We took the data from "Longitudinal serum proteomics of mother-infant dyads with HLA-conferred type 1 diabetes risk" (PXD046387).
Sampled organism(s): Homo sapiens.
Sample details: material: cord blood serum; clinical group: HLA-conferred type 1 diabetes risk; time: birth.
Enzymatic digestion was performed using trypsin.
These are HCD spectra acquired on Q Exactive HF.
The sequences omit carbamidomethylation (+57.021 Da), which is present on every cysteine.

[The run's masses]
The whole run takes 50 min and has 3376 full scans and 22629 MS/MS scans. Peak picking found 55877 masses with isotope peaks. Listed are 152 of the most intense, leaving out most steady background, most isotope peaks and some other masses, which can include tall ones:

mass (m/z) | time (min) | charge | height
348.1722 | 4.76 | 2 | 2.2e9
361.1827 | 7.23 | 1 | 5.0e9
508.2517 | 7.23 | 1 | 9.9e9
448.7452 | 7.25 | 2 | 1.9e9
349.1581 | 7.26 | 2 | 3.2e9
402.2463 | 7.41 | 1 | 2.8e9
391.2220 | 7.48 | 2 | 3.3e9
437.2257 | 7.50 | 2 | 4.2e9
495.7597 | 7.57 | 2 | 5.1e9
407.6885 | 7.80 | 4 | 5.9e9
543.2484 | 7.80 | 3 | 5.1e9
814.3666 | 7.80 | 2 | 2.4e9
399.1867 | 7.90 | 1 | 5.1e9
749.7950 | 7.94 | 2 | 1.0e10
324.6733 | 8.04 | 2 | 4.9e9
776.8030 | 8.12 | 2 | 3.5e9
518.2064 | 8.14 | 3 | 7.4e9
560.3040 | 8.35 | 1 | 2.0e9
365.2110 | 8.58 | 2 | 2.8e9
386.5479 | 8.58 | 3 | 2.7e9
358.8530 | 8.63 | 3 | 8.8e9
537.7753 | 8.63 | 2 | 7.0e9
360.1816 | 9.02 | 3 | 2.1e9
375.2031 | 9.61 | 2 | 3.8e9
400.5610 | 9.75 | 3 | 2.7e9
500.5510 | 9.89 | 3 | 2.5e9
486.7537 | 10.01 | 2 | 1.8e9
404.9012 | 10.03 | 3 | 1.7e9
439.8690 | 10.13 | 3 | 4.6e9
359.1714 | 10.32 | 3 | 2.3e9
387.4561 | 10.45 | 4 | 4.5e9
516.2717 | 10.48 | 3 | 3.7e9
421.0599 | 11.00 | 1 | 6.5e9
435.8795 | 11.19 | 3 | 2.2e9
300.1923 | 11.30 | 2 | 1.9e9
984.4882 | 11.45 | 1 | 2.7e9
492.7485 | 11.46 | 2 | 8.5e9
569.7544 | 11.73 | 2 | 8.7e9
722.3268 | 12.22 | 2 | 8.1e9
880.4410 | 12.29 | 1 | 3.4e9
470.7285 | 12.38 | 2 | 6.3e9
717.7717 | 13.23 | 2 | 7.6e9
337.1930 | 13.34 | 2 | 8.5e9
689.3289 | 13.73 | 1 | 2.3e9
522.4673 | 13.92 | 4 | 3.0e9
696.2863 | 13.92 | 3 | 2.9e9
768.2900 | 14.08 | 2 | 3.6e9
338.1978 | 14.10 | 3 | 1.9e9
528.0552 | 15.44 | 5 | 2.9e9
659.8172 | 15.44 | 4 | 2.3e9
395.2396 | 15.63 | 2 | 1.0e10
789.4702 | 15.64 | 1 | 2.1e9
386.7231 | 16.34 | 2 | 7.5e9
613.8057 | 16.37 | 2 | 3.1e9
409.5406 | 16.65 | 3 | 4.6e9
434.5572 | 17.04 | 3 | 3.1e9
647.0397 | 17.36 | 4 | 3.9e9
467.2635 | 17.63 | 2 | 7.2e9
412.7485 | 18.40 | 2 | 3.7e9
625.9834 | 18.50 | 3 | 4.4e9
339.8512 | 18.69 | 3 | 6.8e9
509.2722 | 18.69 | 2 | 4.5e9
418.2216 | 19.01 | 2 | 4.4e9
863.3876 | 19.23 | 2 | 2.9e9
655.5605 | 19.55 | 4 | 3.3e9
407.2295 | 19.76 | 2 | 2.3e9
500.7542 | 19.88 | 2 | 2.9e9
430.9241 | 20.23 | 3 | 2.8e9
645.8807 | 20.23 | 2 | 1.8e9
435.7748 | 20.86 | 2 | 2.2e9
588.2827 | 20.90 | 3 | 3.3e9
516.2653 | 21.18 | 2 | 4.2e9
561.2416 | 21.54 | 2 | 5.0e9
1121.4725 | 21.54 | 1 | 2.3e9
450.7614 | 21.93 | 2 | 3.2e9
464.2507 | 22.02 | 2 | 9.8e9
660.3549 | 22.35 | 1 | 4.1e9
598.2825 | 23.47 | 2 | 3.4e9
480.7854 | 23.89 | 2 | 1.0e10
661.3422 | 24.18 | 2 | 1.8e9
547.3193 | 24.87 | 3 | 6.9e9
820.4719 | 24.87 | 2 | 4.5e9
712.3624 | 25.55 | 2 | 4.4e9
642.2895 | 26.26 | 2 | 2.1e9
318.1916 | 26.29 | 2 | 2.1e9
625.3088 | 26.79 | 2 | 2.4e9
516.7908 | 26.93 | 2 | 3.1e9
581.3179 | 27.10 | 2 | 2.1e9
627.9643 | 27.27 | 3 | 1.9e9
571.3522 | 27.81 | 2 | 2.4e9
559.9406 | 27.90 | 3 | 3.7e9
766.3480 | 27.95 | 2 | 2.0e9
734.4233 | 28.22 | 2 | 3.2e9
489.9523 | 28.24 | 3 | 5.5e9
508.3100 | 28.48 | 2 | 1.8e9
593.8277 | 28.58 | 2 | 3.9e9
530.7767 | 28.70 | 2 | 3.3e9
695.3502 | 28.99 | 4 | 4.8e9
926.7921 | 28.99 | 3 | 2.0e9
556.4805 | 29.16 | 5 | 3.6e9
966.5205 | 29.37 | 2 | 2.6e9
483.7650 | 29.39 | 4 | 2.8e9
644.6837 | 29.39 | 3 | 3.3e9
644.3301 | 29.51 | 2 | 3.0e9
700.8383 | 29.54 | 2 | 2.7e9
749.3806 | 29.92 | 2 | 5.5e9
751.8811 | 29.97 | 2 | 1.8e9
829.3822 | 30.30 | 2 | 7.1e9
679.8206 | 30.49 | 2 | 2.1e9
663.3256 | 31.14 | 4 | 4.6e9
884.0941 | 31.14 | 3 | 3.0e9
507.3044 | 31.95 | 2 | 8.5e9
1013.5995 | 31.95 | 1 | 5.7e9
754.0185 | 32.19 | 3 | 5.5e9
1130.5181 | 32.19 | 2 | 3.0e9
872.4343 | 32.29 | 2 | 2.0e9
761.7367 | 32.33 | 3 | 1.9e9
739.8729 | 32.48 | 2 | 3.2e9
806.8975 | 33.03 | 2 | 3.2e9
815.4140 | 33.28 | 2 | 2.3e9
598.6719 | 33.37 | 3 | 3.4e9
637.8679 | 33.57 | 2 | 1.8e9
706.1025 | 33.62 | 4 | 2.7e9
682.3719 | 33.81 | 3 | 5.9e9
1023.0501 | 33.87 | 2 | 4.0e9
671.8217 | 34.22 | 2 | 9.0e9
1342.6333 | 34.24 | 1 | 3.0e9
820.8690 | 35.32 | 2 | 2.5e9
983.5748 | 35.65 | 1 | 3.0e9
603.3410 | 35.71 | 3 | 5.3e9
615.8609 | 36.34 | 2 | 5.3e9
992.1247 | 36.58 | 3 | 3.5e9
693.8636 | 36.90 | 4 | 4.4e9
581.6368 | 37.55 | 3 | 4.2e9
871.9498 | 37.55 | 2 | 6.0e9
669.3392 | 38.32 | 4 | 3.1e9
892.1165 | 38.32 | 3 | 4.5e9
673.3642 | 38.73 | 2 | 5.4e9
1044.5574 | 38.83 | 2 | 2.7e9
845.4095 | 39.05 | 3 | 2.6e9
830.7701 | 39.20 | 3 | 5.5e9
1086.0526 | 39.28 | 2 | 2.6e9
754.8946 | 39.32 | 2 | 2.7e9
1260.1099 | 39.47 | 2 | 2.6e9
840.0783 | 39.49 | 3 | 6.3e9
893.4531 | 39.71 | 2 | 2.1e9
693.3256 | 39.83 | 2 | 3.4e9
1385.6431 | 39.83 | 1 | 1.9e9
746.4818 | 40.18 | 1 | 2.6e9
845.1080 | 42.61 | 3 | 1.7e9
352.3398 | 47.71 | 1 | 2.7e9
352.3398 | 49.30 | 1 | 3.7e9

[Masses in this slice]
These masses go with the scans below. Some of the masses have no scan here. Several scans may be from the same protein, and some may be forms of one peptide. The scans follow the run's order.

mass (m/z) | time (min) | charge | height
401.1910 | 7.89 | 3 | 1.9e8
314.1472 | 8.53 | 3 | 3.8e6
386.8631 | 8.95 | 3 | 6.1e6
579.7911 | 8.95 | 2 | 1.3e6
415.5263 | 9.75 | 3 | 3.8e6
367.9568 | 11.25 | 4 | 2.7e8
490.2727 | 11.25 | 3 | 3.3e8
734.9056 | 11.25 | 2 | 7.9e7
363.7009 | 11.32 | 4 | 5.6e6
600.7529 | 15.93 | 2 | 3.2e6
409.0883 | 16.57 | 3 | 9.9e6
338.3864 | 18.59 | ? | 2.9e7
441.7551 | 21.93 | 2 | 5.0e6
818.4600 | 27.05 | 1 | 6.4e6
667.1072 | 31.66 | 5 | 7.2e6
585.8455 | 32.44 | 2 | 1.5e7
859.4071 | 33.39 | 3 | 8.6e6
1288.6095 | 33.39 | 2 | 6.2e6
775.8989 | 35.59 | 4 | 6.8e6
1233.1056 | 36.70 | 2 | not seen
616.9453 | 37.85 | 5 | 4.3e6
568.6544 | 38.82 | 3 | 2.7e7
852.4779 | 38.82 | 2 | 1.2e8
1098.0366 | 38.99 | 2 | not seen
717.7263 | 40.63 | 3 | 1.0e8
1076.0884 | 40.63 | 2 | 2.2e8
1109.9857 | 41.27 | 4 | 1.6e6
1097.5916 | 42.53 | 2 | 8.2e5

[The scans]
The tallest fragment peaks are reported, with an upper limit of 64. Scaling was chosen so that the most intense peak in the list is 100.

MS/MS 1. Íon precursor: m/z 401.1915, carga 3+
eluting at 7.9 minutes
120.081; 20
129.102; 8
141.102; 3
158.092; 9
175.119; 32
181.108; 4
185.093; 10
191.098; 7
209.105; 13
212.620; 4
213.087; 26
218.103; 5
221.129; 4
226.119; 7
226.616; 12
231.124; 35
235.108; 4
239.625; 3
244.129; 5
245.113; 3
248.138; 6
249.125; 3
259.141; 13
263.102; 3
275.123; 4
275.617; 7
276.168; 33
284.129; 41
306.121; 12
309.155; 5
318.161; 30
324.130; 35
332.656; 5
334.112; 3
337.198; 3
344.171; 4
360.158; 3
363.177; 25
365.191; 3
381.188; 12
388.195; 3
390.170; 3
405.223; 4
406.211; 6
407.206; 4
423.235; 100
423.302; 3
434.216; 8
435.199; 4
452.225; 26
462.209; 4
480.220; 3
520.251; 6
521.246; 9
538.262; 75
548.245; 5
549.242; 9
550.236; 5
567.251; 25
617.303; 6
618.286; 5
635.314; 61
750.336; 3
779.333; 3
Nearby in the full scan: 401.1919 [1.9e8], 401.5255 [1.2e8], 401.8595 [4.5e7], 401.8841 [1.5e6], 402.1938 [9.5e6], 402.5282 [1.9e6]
Interpreted peaks:
imm F	120.081
y1-NH3	158.092
y1	175.119
internal HA-CO	181.108
internal DP-CO	185.093
b3++	191.098
internal HA	209.105
internal DP	213.087
b4-NH3++	218.103
internal FT-CO	221.129
b2-H2O	226.119
b4++	226.616
internal DF-CO	235.108
b2	244.129
internal FT	249.125
y2-NH3	259.141
internal DF	263.102
b5-H2O++	275.123
b5-NH3++	275.617
y2	276.168
b5++	284.129
y5-H2O++	309.155
y5++	318.161
internal HAD	324.130
b6++	332.656
internal KHA	337.198
internal PDF	360.158
b3-H2O	363.177
b3	381.188
b7++	390.170
y3-H2O	405.223
y3-NH3	406.211
y3	423.235
b4-H2O	434.216
b4-NH3	435.199
b4	452.225
y4-H2O	520.251
y4	538.262
b5-H2O	549.242
b5	567.251
y5-H2O	617.303
y5-NH3	618.286
y5	635.314
y6	750.336
b7	779.333
Assignment: DKHADPDFTR, probability 99%
Source protein: Inter-alpha-trypsin inhibitor heavy chain H2 (ITIH2, P19823)

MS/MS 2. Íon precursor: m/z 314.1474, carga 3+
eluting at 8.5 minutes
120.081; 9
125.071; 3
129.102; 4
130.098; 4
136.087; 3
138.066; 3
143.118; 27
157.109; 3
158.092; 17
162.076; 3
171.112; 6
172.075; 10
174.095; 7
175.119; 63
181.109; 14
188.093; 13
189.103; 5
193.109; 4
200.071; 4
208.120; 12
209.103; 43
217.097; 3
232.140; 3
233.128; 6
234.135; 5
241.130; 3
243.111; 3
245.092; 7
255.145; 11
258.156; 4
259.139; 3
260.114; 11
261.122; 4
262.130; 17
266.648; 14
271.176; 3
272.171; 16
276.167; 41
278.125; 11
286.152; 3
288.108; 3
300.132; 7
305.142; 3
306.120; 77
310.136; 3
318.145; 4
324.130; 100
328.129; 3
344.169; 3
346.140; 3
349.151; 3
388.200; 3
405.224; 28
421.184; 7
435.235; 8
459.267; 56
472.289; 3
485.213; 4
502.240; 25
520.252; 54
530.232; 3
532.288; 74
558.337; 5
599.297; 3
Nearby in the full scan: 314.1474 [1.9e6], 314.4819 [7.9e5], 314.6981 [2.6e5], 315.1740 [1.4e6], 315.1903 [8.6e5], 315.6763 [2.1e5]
Interpreted peaks:
imm F	120.081
y1-H2O	157.109
y1-NH3	158.092
y1	175.119
a2	181.109
b2	209.103
y2-NH3	241.130
y2	258.156
b3-H2O	306.120
b3	324.130
internal DFT(-18.01)-H2O	328.129
internal DFT(-18.01)	346.140
y3-NH3	388.200
y3	405.224
b4	421.184
y4-H2O	502.240
y4	520.252
y5-H2O	599.297
Assignment: HADPDFT(-18.01)R, probability 75%; alternatively HADPD(-18.01)FTR, probability 10%; alternatively anything else, probability 15%
The fragments leave the site open.
Source protein: Inter-alpha-trypsin inhibitor heavy chain H2 (ITIH2, P19823)

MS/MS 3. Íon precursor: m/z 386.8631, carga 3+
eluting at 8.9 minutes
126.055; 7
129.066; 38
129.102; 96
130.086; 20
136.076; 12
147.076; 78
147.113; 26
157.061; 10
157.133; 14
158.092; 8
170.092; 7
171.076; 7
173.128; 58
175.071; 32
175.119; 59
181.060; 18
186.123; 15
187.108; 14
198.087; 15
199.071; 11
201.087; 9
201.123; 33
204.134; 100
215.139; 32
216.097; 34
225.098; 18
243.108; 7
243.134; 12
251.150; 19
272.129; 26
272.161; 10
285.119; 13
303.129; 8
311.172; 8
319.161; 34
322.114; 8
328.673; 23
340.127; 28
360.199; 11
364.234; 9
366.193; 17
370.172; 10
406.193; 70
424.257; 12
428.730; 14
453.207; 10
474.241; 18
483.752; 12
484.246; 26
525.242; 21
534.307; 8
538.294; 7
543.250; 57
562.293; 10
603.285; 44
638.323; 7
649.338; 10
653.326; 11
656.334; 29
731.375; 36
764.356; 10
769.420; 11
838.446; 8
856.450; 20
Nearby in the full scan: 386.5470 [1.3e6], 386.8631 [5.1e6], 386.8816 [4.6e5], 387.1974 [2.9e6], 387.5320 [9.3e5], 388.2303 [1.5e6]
Interpreted peaks:
y1-H2O	129.102
y1-NH3	130.086
a2	147.076
y1	147.113
b2-H2O	157.061
internal SL-CO	173.128
b2	175.071
y2-H2O	186.123
y2-NH3	187.108
internal SQ-H2O	198.087
internal SL	201.123
y2	204.134
internal SQ	216.097
internal HS	225.098
internal LH	251.150
y5++	272.129
b3-H2O	285.119
b3	303.129
y3	319.161
internal HSD-H2O	322.114
y6++	328.673
internal HSD	340.127
internal LLH	364.234
y4	406.193
y8++	428.730
internal LHSD	453.207
y9-H2O++	483.752
y9-NH3++	484.246
y5-H2O	525.242
y5	543.250
y6-H2O	638.323
y6	656.334
y7	769.420
y8-H2O	838.446
y8	856.450
Assignment: SSQSLLHSDGK, probability 99%
Source protein: Immunoglobulin kappa variable 2-29 (IGKV2-29, A2NJV5) (or a close relative)
Probable co-eluting peptide: LEALKENGGAR/3 at m/z 386.55, with y1 175.119, b2 243.134, y4 360.199, y5 474.241, y6 603.285, y7 731.375

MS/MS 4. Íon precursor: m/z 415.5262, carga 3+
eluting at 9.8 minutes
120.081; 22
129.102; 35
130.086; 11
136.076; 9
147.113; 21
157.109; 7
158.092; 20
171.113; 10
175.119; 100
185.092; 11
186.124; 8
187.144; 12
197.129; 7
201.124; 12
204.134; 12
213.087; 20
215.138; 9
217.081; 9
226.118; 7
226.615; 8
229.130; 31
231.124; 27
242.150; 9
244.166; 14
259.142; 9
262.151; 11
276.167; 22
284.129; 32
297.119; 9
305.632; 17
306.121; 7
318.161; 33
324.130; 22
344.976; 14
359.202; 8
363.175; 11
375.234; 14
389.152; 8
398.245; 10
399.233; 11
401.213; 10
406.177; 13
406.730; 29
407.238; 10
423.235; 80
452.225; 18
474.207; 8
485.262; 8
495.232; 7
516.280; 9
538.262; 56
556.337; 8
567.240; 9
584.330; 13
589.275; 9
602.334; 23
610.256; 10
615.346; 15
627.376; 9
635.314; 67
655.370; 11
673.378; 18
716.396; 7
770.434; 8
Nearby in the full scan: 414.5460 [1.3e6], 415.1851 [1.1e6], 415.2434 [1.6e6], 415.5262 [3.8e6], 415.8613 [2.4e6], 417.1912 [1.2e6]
Relative to scan 1, the neutral mass is about 43.00 Da heavier. The peaks in common include scan 1's y1, y2, y3, y4, y5 and y5++. Shifted by that mass, divided by the ion's charge: that scan's b4 to 495.232, b5 to 610.256, b5++ to 305.632.
Interpreted peaks:
imm F	120.081
y1-H2O	157.109
y1-NH3	158.092
y1	175.119
internal DP-CO	185.092
internal DP	213.087
a2	259.142
y2	276.167
b5-NH3++	297.119
b5++	305.632
y5++	318.161
internal HAD	324.130
y3	423.235
internal KHAD	452.225
b4	495.232
y4	538.262
b5	610.256
y5	635.314
Assignment: (+43.01)-DKHADPDFTR, probability 55%; alternatively DK(+43.01)HADPDFTR, probability 10%; alternatively anything else, probability 35%
The fragments leave the site open.
Source protein: Inter-alpha-trypsin inhibitor heavy chain H2 (ITIH2, P19823), if the peptide is right

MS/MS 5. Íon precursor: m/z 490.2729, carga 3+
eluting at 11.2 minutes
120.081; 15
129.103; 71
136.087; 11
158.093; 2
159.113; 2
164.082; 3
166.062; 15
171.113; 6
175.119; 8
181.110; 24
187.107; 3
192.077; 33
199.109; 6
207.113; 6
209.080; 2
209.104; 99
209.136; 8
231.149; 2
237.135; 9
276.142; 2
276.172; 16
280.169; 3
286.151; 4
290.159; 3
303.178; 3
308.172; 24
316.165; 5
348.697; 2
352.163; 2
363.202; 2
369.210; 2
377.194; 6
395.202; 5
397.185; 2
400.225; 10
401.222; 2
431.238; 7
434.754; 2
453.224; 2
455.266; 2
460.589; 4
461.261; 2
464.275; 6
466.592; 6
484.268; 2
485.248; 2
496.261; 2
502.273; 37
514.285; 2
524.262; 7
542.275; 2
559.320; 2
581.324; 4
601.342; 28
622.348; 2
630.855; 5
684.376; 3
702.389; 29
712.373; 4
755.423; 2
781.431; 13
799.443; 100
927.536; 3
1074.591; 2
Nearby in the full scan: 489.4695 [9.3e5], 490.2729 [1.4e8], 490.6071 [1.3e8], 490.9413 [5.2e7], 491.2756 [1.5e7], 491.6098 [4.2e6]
Interpreted peaks:
imm F	120.081
y1-NH3	158.093
internal VS-CO	159.113
internal VA	171.113
y1	175.119
a2	181.110
internal VS	187.107
internal PT	199.109
b2	209.104
internal HV	237.135
internal FK	276.172
y2-NH3	286.151
b3-H2O	290.159
y2	303.178
b3	308.172
internal SFK	363.202
b4-H2O	377.194
b4	395.202
y7++	400.225
y3	431.238
y8-H2O++	455.266
y8++	464.275
y12+++	466.592
b9++	484.268
y4-NH3	485.248
y4	502.273
b5-H2O	524.262
b5	542.275
y10++	581.324
y5	601.342
y11-NH3++	622.348
y11++	630.855
y6-H2O	684.376
y6	702.389
y7-H2O	781.431
y7	799.443
y8	927.536
Assignment: AHVSFKPTVAQQR, probability 99%
Source protein: Inter-alpha-trypsin inhibitor heavy chain H2 (ITIH2, P19823)

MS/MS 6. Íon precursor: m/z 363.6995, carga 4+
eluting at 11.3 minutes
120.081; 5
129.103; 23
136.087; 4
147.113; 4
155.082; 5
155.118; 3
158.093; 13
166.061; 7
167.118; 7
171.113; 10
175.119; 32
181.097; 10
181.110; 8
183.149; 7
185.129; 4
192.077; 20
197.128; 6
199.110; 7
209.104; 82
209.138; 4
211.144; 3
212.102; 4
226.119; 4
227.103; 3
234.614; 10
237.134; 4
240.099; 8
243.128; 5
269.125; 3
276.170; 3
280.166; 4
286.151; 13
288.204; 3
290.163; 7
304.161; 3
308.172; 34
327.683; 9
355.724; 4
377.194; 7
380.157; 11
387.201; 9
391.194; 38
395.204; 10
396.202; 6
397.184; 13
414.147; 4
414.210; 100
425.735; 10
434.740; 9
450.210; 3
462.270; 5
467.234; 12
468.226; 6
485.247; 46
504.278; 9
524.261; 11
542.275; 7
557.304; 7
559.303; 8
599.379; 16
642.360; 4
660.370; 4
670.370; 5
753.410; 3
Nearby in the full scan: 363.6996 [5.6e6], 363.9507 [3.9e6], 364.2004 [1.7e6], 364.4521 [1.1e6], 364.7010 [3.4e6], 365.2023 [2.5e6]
Against scan 5, this peptide measures about 17.03 Da lighter. Shared peaks include that scan's b2, b3, b4, b5 and y1. Moved by the same mass: that scan's y2 to 286.151, y3 to 414.210, y4 to 485.247.
Interpreted peaks:
imm F	120.081
y1-NH3	158.093
internal VA	171.113
y1	175.119
internal PT-H2O	181.097
a2	181.110
internal PT	199.110
b2	209.104
internal HV-CO	209.138
internal QQ(-17.03)-CO	212.102
y4-NH3++	234.614
internal HV	237.134
internal QQ(-17.03)	240.099
y4++	243.128
y2-NH3	269.125
internal FK	276.170
y2	286.151
b8+++	290.163
b3	308.172
b4-H2O	377.194
b4	395.204
y3-H2O	396.202
y3-NH3	397.184
y3	414.210
b8-H2O++	425.735
b8++	434.740
internal VSFK	462.270
y4-H2O	467.234
y4-NH3	468.226
y4	485.247
b5-H2O	524.261
b5	542.275
b6	670.370
Assignment: AHVSFKPTVAQQ(-17.03)R, probability 70%; alternatively AHVSFKPTVAQ(-17.03)QR, probability 5%; alternatively anything else, probability 25%
The fragments leave the site open.
Source protein: Inter-alpha-trypsin inhibitor heavy chain H2 (ITIH2, P19823), if the peptide is right

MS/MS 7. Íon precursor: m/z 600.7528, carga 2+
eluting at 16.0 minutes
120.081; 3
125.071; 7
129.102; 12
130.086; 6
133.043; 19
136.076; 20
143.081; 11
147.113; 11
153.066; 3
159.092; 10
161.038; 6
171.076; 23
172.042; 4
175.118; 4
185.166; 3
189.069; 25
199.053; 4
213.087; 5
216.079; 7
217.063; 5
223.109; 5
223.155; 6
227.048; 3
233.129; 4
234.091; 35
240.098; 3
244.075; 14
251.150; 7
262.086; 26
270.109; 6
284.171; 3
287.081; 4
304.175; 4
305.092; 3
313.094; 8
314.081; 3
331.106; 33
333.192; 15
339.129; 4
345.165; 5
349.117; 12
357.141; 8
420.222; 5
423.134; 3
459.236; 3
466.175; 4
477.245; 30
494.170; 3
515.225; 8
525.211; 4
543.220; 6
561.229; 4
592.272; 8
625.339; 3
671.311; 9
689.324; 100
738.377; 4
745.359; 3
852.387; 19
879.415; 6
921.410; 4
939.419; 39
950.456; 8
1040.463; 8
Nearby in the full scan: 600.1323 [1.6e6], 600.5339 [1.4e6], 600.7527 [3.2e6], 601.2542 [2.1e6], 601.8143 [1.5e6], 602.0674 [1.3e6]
Interpreted peaks:
y1-H2O	129.102
y1-NH3	130.086
a1	133.043
imm Y	136.076
y1	147.113
imm W	159.092
internal PD	213.087
a2	234.091
b2-H2O	244.075
b2	262.086
internal PDG	270.109
b3-H2O	331.106
y2	333.192
y6++	345.165
b3	349.117
internal PDGS	357.141
y3	420.222
y4-H2O	459.236
y4	477.245
b4-H2O	494.170
internal PDGSW	543.220
y5	592.272
y6-H2O	671.311
y6	689.324
y7	852.387
y8-H2O	921.410
y8	939.419
y9	1040.463
Assignment: CTSYPDGSWK, probability 99%
Source protein: Thrombospondin-1 (THBS1, P07996)

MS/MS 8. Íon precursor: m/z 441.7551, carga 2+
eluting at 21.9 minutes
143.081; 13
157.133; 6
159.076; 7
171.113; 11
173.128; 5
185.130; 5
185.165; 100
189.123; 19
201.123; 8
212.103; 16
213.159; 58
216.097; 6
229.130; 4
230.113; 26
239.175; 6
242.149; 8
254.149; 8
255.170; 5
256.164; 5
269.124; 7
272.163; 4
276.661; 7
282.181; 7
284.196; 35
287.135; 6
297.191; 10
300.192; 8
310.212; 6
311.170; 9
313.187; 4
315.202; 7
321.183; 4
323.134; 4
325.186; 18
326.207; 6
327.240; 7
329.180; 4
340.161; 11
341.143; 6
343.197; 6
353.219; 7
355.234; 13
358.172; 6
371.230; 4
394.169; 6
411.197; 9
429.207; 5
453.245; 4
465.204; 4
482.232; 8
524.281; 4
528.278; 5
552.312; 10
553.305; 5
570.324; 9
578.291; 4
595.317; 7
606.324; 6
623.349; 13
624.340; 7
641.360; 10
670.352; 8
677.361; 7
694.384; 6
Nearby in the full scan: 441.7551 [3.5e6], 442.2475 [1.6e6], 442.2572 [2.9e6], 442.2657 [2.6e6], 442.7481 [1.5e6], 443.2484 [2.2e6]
Interpreted peaks: -
Assignment: unknown

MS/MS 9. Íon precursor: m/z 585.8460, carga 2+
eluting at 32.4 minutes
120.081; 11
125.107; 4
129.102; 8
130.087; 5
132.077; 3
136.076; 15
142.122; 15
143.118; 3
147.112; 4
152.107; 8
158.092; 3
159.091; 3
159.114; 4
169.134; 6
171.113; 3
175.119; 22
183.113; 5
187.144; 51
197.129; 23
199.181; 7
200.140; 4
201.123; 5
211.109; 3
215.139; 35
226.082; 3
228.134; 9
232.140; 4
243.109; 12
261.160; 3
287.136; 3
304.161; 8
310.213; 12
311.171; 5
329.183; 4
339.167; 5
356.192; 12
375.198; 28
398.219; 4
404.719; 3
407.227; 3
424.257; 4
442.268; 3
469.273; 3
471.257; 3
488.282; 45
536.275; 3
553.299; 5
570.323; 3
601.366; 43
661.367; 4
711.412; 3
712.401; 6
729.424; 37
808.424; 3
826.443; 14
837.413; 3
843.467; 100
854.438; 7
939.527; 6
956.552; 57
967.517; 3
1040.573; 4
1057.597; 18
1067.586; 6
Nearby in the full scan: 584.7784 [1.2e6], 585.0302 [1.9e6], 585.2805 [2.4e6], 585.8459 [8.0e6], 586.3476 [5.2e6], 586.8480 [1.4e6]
Interpreted peaks:
y1-NH3	158.092
y1	175.119
a2	187.144
b2-H2O	197.129
internal IN-CO	200.140
b2	215.139
internal IN	228.134
internal NQ	243.109
y2-NH3	287.136
y2	304.161
b3-H2O	310.213
internal TIN-H2O	311.171
internal TIN	329.183
internal INQ	356.192
y3	375.198
b4-H2O	424.257
b4	442.268
internal INQL	469.273
y4-NH3	471.257
y4	488.282
b5-NH3	553.299
b5	570.323
y5	601.366
y6-H2O	711.412
y6-NH3	712.401
y6	729.424
y7-NH3	826.443
y7	843.467
y8-NH3	939.527
y8	956.552
y9-NH3	1040.573
y9	1057.597
Assignment: LTINQLLAER, probability 99%
Source protein: Inter-alpha-trypsin inhibitor heavy chain H2 (ITIH2, P19823)

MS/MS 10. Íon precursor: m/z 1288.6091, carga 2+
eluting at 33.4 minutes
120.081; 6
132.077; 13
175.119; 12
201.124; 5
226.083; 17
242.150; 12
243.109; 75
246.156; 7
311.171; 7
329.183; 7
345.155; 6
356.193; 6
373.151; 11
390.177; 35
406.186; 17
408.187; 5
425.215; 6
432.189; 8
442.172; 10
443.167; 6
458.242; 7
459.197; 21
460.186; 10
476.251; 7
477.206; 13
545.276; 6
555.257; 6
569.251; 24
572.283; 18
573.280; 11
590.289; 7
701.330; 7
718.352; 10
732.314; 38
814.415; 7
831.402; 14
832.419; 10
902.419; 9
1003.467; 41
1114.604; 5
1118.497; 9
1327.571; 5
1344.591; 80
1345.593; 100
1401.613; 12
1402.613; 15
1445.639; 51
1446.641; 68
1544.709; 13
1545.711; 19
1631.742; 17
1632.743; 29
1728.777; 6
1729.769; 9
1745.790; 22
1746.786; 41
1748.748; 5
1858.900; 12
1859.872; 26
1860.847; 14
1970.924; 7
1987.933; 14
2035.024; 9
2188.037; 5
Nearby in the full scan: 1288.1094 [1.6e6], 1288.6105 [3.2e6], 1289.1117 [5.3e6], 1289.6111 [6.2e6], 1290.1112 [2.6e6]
Interpreted peaks:
imm F	120.081
y1	175.119
internal SL	201.124
b2-NH3	226.083
internal LQ	242.150
b2	243.109
y2	246.156
internal SLQ-H2O	311.171
internal SLQ	329.183
internal QLN	356.193
b3-NH3	373.151
b3	390.177
y3	406.186
b4-H2O	459.197
b4-NH3	460.186
internal QFSL	476.251
b4	477.206
y4	569.251
b5-H2O	572.283
b5	590.289
b6-NH3	701.330
b6	718.352
y5	732.314
b7-NH3	814.415
y7	902.419
y8	1003.467
y9	1118.497
y11-NH3	1327.571
y11	1344.591
y11 isotope	1345.593
y12	1445.639
y12 isotope	1446.641
y13	1544.709
y13 isotope	1545.711
y14	1631.742
y14 isotope	1632.743
y15	1745.790
y15 isotope	1746.786
Assignment: NQFSLQLNSVTPEDTAVYYCAR, probability 99%
Source protein: Immunoglobulin heavy variable 6-1 (IGHV6-1, A0A0B4J1U7)

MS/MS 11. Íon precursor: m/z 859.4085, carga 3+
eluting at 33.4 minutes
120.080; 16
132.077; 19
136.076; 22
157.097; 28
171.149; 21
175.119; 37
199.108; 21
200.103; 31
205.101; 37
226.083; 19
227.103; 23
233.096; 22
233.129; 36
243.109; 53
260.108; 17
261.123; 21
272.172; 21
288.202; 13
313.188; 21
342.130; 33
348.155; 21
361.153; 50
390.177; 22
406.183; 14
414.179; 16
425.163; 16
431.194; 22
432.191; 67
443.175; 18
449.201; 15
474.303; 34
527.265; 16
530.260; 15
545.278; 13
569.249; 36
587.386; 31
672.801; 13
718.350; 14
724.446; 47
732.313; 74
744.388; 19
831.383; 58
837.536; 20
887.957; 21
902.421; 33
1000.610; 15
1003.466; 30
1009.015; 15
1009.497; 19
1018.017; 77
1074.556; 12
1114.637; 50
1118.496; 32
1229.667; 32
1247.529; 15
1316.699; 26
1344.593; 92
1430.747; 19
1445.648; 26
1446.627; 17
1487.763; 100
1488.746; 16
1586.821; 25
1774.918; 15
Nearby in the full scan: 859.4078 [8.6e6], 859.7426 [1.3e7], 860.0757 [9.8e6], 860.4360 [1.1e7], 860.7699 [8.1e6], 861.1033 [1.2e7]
Same neutral mass as scan 10, at another charge and at about the same time. Shared peaks include scan 10's y3, y4, y5, y7, y8, y9, y11 and y12.
Interpreted peaks:
imm F	120.080
imm Y	136.076
y1	175.119
b2-NH3	226.083
b2	243.109
internal PED	342.130
b3	390.177
y3	406.183
internal TPED	443.175
y4	569.249
y11++	672.801
b6	718.350
y5	732.313
y6	831.383
y7	902.421
y8	1003.466
y9	1118.496
y10	1247.529
y11	1344.593
y12	1445.648
Assignment: NQFSLQLNSVTPEDTAVYYCAR, probability 99%
Source protein: Immunoglobulin heavy variable 6-1 (IGHV6-1, A0A0B4J1U7)
Probable co-eluting peptide: TMQALPYSTVGNSNNYLHLSVLR/3 at m/z 860.11, with b2 233.096, y2 288.202, b3 361.153, b4 432.191, y4 474.303, b5 545.278, y5 587.386, y6 724.446, y7 837.536, y9 1114.637

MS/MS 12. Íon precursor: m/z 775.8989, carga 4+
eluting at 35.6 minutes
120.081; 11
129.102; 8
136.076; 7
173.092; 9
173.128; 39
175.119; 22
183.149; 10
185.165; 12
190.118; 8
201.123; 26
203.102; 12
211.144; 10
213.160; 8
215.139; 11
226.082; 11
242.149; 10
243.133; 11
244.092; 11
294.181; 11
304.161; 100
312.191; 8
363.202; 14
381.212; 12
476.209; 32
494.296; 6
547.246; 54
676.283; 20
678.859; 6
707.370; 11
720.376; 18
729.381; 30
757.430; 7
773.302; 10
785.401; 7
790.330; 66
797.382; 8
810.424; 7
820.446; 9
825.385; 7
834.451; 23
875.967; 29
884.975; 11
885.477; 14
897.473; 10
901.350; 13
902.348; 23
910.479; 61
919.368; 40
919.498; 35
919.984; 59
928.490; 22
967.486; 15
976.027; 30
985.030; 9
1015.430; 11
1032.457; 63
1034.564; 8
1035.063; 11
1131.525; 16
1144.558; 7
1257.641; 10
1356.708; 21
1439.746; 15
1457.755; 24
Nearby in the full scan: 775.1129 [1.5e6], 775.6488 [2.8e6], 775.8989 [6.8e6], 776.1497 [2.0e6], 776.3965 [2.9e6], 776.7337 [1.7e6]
Interpreted peaks: -
Assignment: unassigned

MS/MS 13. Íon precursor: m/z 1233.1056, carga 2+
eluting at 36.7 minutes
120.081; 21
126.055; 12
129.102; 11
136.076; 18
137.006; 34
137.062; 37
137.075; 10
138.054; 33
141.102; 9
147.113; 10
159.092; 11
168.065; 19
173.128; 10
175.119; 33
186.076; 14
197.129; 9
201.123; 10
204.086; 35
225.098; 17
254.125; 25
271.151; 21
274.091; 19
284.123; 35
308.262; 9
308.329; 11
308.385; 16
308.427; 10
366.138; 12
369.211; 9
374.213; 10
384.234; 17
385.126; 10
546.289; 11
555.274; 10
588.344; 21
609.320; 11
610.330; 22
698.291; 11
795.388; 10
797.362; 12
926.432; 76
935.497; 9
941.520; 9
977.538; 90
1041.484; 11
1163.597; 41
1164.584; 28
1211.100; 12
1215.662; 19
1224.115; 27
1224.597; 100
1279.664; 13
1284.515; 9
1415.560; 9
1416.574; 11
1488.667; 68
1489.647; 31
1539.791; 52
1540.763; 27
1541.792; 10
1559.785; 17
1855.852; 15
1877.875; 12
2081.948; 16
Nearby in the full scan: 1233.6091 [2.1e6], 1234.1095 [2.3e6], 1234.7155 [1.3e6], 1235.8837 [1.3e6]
Interpreted peaks:
imm F	120.081
y1	175.119
b2-NH3	254.125
b2	271.151
y4	374.213
b3	384.234
y6	588.344
b5	610.330
b9	926.432
y9	977.538
y20++	1041.484
precursor-NH3++	1224.597
b14	1488.667
b17	1877.875
Assignment: NRIPESGGDNSVFDIFELTGAAR, probability 90%
Source protein: Thrombospondin-1 (THBS1, P07996)

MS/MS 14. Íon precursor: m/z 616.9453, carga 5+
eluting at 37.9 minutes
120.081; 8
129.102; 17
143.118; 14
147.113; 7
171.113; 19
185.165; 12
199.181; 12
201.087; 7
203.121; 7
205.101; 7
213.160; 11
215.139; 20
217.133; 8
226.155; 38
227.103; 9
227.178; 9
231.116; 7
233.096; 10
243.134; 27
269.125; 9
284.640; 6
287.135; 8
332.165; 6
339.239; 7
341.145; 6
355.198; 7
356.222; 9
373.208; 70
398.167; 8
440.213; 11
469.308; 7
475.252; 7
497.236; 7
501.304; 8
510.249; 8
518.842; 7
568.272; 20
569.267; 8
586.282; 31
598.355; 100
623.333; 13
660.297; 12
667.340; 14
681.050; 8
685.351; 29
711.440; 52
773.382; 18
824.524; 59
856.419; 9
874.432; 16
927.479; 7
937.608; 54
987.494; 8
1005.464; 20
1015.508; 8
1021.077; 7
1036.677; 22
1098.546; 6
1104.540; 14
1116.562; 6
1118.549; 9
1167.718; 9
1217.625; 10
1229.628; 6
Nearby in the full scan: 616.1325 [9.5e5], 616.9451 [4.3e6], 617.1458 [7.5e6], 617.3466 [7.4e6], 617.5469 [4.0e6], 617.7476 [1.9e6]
Interpreted peaks:
imm F	120.081
y1-H2O	129.102
a2	143.118
y1	147.113
b2	171.113
internal VL-CO	185.165
internal LI-CO	199.181
internal AE	201.087
internal MV-CO	203.121
internal TM-CO	205.101
internal VL	213.160
internal IT	215.139
internal PK	226.155
internal PE	227.103
internal LI	227.178
internal MV	231.116
internal TM	233.096
internal LE	243.134
internal GTQ-H2O	269.125
internal GTQ	287.135
internal TMV	332.165
internal LPK	339.239
y3-H2O	355.198
y6++	356.222
y3	373.208
b5-H2O	440.213
y8++	469.308
y4	501.304
y9++	518.842
b6-H2O	568.272
b6	586.282
y5	598.355
internal PFKGDD	660.297
b7-H2O	667.340
y18+++	681.050
b7	685.351
y6	711.440
y7	824.524
b9	927.479
y8	937.608
y18++	1021.077
y9	1036.677
y10	1167.718
Assignment: VAEGTQVLELPFKGDDITMVLILPKPEK, probability 99%
Source protein: Antithrombin-III (SERPINC1, P01008)

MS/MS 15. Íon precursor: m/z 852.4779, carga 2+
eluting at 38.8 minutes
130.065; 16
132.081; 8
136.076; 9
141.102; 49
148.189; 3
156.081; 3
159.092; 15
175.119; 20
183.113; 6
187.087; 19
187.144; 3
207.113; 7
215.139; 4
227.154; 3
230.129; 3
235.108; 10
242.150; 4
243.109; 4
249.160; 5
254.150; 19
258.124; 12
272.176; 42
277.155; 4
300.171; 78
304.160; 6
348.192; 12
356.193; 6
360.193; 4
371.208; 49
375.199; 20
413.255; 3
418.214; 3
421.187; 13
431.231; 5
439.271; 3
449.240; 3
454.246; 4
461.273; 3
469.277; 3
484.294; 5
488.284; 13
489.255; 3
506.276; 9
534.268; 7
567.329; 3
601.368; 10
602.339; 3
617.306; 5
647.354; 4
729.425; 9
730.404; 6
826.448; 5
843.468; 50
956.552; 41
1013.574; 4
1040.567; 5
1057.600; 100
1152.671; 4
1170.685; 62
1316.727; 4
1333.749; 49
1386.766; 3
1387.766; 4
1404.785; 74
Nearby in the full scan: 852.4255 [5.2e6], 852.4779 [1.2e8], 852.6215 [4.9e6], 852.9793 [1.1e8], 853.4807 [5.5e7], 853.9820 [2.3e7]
Against scan 9, the neutral mass is about 533.26 Da heavier. Recurring here: scan 9's y2, y3, y4, y5, y6, y7, y8 and y9.
Interpreted peaks:
imm Y	136.076
imm W	159.092
y1	175.119
internal LT-CO	187.144
internal AY-CO	207.113
internal LT	215.139
internal WA-CO	230.129
internal AY	235.108
internal QL	242.150
internal NQ	243.109
internal YL-CO	249.160
internal WA	258.124
a2	272.176
internal YL	277.155
b2	300.171
y2	304.160
internal AYL	348.192
internal INQ	356.193
b3	371.208
y3	375.199
internal WAY	421.187
internal AYLT	449.240
internal INQL	469.277
y4	488.284
a4	506.276
b4	534.268
y5	601.368
b5	647.354
y6	729.425
y7-NH3	826.448
y7	843.468
y8	956.552
y9-NH3	1040.567
y9	1057.600
y10-H2O	1152.671
y10	1170.685
y11-NH3	1316.727
y11	1333.749
y12-H2O	1386.766
y12-NH3	1387.766
y12	1404.785
Assignment: LWAYLTINQLLAER, probability 99%
Source protein: Inter-alpha-trypsin inhibitor heavy chain H2 (ITIH2, P19823)

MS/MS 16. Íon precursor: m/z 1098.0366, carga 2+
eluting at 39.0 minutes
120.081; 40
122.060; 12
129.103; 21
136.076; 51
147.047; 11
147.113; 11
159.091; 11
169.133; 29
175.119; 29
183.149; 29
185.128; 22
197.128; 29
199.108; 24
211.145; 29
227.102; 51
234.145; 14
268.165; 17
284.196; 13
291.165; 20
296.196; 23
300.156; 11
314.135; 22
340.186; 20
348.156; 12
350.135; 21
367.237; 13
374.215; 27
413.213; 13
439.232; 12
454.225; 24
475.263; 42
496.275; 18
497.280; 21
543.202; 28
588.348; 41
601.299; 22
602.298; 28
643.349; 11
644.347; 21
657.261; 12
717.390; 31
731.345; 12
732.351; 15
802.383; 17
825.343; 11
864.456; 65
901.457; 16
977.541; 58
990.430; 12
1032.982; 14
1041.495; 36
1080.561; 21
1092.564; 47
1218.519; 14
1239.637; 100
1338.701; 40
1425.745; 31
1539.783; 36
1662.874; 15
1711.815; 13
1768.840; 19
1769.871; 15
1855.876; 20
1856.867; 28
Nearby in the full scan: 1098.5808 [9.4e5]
Against scan 13, the neutral mass is about 270.14 Da lighter. The peaks in common include that scan's y1, y4, y6, y9 and y20++. Shifted by that mass: that scan's b5 to 340.186 (b3 here), b14 to 1218.519 (b12 here).
Interpreted peaks:
imm F	120.081
y1	175.119
a2	183.149
internal PE-CO	199.108
b2	211.145
internal PE	227.102
internal PES	314.135
b3	340.186
y4	374.215
y5	475.263
internal PESGGD	543.202
y6	588.348
y7	717.390
y8	864.456
y9	977.541
y20-NH3++	1032.982
y20++	1041.495
y10	1092.564
b12	1218.519
y11	1239.637
y12	1338.701
y13	1425.745
y14	1539.783
y16	1711.815
y17	1768.840
y18	1855.876
y18 isotope	1856.867
Assignment: IPESGGDNSVFDIFELTGAAR, probability 99%
Source protein: Thrombospondin-1 (THBS1, P07996)

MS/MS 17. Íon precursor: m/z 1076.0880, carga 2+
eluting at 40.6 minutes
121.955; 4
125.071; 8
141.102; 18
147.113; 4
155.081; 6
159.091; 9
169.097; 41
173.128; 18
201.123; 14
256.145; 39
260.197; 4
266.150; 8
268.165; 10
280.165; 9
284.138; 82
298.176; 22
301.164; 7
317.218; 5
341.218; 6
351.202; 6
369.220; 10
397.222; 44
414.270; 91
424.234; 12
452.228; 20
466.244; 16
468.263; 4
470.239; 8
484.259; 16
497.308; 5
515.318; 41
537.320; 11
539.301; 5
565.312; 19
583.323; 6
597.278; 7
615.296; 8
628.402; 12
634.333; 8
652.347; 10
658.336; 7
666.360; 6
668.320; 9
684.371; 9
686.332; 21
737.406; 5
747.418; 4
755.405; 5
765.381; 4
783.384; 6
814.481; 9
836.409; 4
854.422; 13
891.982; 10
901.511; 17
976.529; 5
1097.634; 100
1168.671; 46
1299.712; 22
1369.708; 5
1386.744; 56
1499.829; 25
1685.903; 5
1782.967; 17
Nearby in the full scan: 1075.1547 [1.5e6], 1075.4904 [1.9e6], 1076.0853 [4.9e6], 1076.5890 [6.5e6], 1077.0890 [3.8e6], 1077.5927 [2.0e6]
Interpreted peaks:
internal PA-CO	141.102
y1	147.113
internal PG	155.081
imm W	159.091
internal PA	169.097
a2	173.128
b2	201.123
internal PW-CO	256.145
y2	260.197
internal PAP	266.150
internal APV	268.165
b3-H2O	280.165
internal PW	284.138
b3	298.176
y3	317.218
b4-H2O	351.202
internal PWL	397.222
y4	414.270
internal PAPW	452.228
internal APWL	468.263
internal PVSW	470.239
y5-H2O	497.308
y5	515.318
internal PAPWL	565.312
internal PVSWI	583.323
internal PWLSM	615.296
y6	628.402
b6-H2O	634.333
b6	652.347
internal PVSWIT	684.371
internal PWLSMA	686.332
b7-H2O	747.418
y7	814.481
y16++	891.982
y8	901.511
y10	1097.634
y11	1168.671
y12	1299.712
y13-NH3	1369.708
y13	1386.744
y14	1499.829
y15	1685.903
y16	1782.967
Assignment: SLPAPWLSMAPVSWITPGLK, probability 99%
Source protein: Alpha-1B-glycoprotein (A1BG, P04217)

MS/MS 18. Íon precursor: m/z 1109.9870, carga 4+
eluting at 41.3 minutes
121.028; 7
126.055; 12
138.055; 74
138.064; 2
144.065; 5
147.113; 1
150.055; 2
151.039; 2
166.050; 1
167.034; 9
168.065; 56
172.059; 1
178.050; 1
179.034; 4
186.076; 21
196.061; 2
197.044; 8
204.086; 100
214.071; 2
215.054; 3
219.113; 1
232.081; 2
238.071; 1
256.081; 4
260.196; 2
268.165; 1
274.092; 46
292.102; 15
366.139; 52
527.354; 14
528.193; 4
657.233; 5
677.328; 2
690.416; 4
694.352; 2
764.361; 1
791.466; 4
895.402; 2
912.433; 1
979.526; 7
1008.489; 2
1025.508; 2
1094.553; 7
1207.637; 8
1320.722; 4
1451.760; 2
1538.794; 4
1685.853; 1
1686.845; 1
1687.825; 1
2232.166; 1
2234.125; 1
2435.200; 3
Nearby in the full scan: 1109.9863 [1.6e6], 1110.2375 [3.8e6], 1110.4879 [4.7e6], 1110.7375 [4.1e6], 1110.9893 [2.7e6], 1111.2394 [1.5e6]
Interpreted peaks: -
Assignment: no confident match

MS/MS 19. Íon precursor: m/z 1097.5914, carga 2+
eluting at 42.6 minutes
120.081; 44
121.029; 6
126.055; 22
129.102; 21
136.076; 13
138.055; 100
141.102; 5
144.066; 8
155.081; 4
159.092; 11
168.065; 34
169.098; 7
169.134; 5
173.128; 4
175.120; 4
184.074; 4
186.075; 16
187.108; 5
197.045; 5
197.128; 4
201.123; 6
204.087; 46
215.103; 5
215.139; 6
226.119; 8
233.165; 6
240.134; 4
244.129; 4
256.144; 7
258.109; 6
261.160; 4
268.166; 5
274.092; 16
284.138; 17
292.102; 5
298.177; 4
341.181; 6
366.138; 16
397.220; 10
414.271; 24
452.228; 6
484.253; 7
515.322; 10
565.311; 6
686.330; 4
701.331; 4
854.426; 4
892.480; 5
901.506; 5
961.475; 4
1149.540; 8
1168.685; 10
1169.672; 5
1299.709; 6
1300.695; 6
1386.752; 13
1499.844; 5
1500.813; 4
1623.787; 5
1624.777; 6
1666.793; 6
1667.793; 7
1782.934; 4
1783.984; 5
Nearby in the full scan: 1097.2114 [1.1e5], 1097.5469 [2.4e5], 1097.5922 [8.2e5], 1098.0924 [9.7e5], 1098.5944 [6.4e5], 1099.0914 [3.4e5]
Against scan 17, the neutral mass is about 43.01 Da heavier. The peaks in common include that scan's y4, y5, y8, y11, y12, y13, y14 and y16. Shifted by that mass: scan 17's b2 to 244.129, b3 to 341.181.
Interpreted peaks:
y1-H2O	129.102
imm W	159.092
b2-H2O	226.119
b2	244.129
b3	341.181
y4	414.271
y5	515.322
y8	901.506
y11	1168.685
y12	1299.709
y13	1386.752
y14	1499.844
y16	1782.934
Assignment: (+43.01)-SLPAPWLSMAPVSWITPGLK, probability 85%; alternatively anything else, probability 15%
Source protein: Alpha-1B-glycoprotein (A1BG, P04217)

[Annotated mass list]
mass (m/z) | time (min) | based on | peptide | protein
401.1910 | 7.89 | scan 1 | DKHADPDFTR | ITIH2
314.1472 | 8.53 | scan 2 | HADPDFT(-18.01)R (site uncertain) | ITIH2
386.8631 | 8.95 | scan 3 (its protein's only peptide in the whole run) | SSQSLLHSDGK | IGKV2-29 (or a close relative) (rests on one peptide)
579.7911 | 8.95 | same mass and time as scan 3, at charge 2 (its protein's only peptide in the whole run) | SSQSLLHSDGK | IGKV2-29 (or a close relative) (rests on one peptide)
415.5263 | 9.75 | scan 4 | (+43.01)-DKHADPDFTR (uncertain) | ITIH2, if the peptide is right
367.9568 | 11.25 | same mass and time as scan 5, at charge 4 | AHVSFKPTVAQQR | ITIH2
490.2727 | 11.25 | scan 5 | AHVSFKPTVAQQR | ITIH2
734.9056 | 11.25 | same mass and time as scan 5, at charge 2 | AHVSFKPTVAQQR | ITIH2
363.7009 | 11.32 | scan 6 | AHVSFKPTVAQQ(-17.03)R (uncertain) | ITIH2, if the peptide is right
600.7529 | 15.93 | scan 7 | CTSYPDGSWK | THBS1
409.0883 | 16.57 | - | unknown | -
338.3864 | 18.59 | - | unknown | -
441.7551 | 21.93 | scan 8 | unknown | -
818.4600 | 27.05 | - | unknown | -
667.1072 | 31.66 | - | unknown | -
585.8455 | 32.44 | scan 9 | LTINQLLAER | ITIH2
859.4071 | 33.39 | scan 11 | NQFSLQLNSVTPEDTAVYYCAR | IGHV6-1
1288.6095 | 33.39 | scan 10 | NQFSLQLNSVTPEDTAVYYCAR | IGHV6-1
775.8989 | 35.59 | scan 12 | unknown | -
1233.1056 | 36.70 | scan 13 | NRIPESGGDNSVFDIFELTGAAR | THBS1
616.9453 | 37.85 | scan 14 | VAEGTQVLELPFKGDDITMVLILPKPEK | SERPINC1
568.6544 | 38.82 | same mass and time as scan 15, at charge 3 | LWAYLTINQLLAER | ITIH2
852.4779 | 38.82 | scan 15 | LWAYLTINQLLAER | ITIH2
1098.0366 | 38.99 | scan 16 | IPESGGDNSVFDIFELTGAAR | THBS1
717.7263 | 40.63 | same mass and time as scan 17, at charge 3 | SLPAPWLSMAPVSWITPGLK | A1BG
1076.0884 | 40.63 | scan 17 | SLPAPWLSMAPVSWITPGLK | A1BG
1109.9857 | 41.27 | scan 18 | unknown | -
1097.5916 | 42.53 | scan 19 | (+43.01)-SLPAPWLSMAPVSWITPGLK | A1BG

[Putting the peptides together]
- Scans 1, 2, 5, 9 and 15: 5 peptides of Inter-alpha-trypsin inhibitor heavy chain H2 (ITIH2, P19823). These scans cover residues 247-259, 572-581 and 583-596 of its 946 residues. Scans 4 and 6 may belong here too.
- Scans 7, 13 and 16: 3 peptides of Thrombospondin-1 (THBS1, P07996). These scans cover residues 19-41 and 562-571 of its 1170 residues.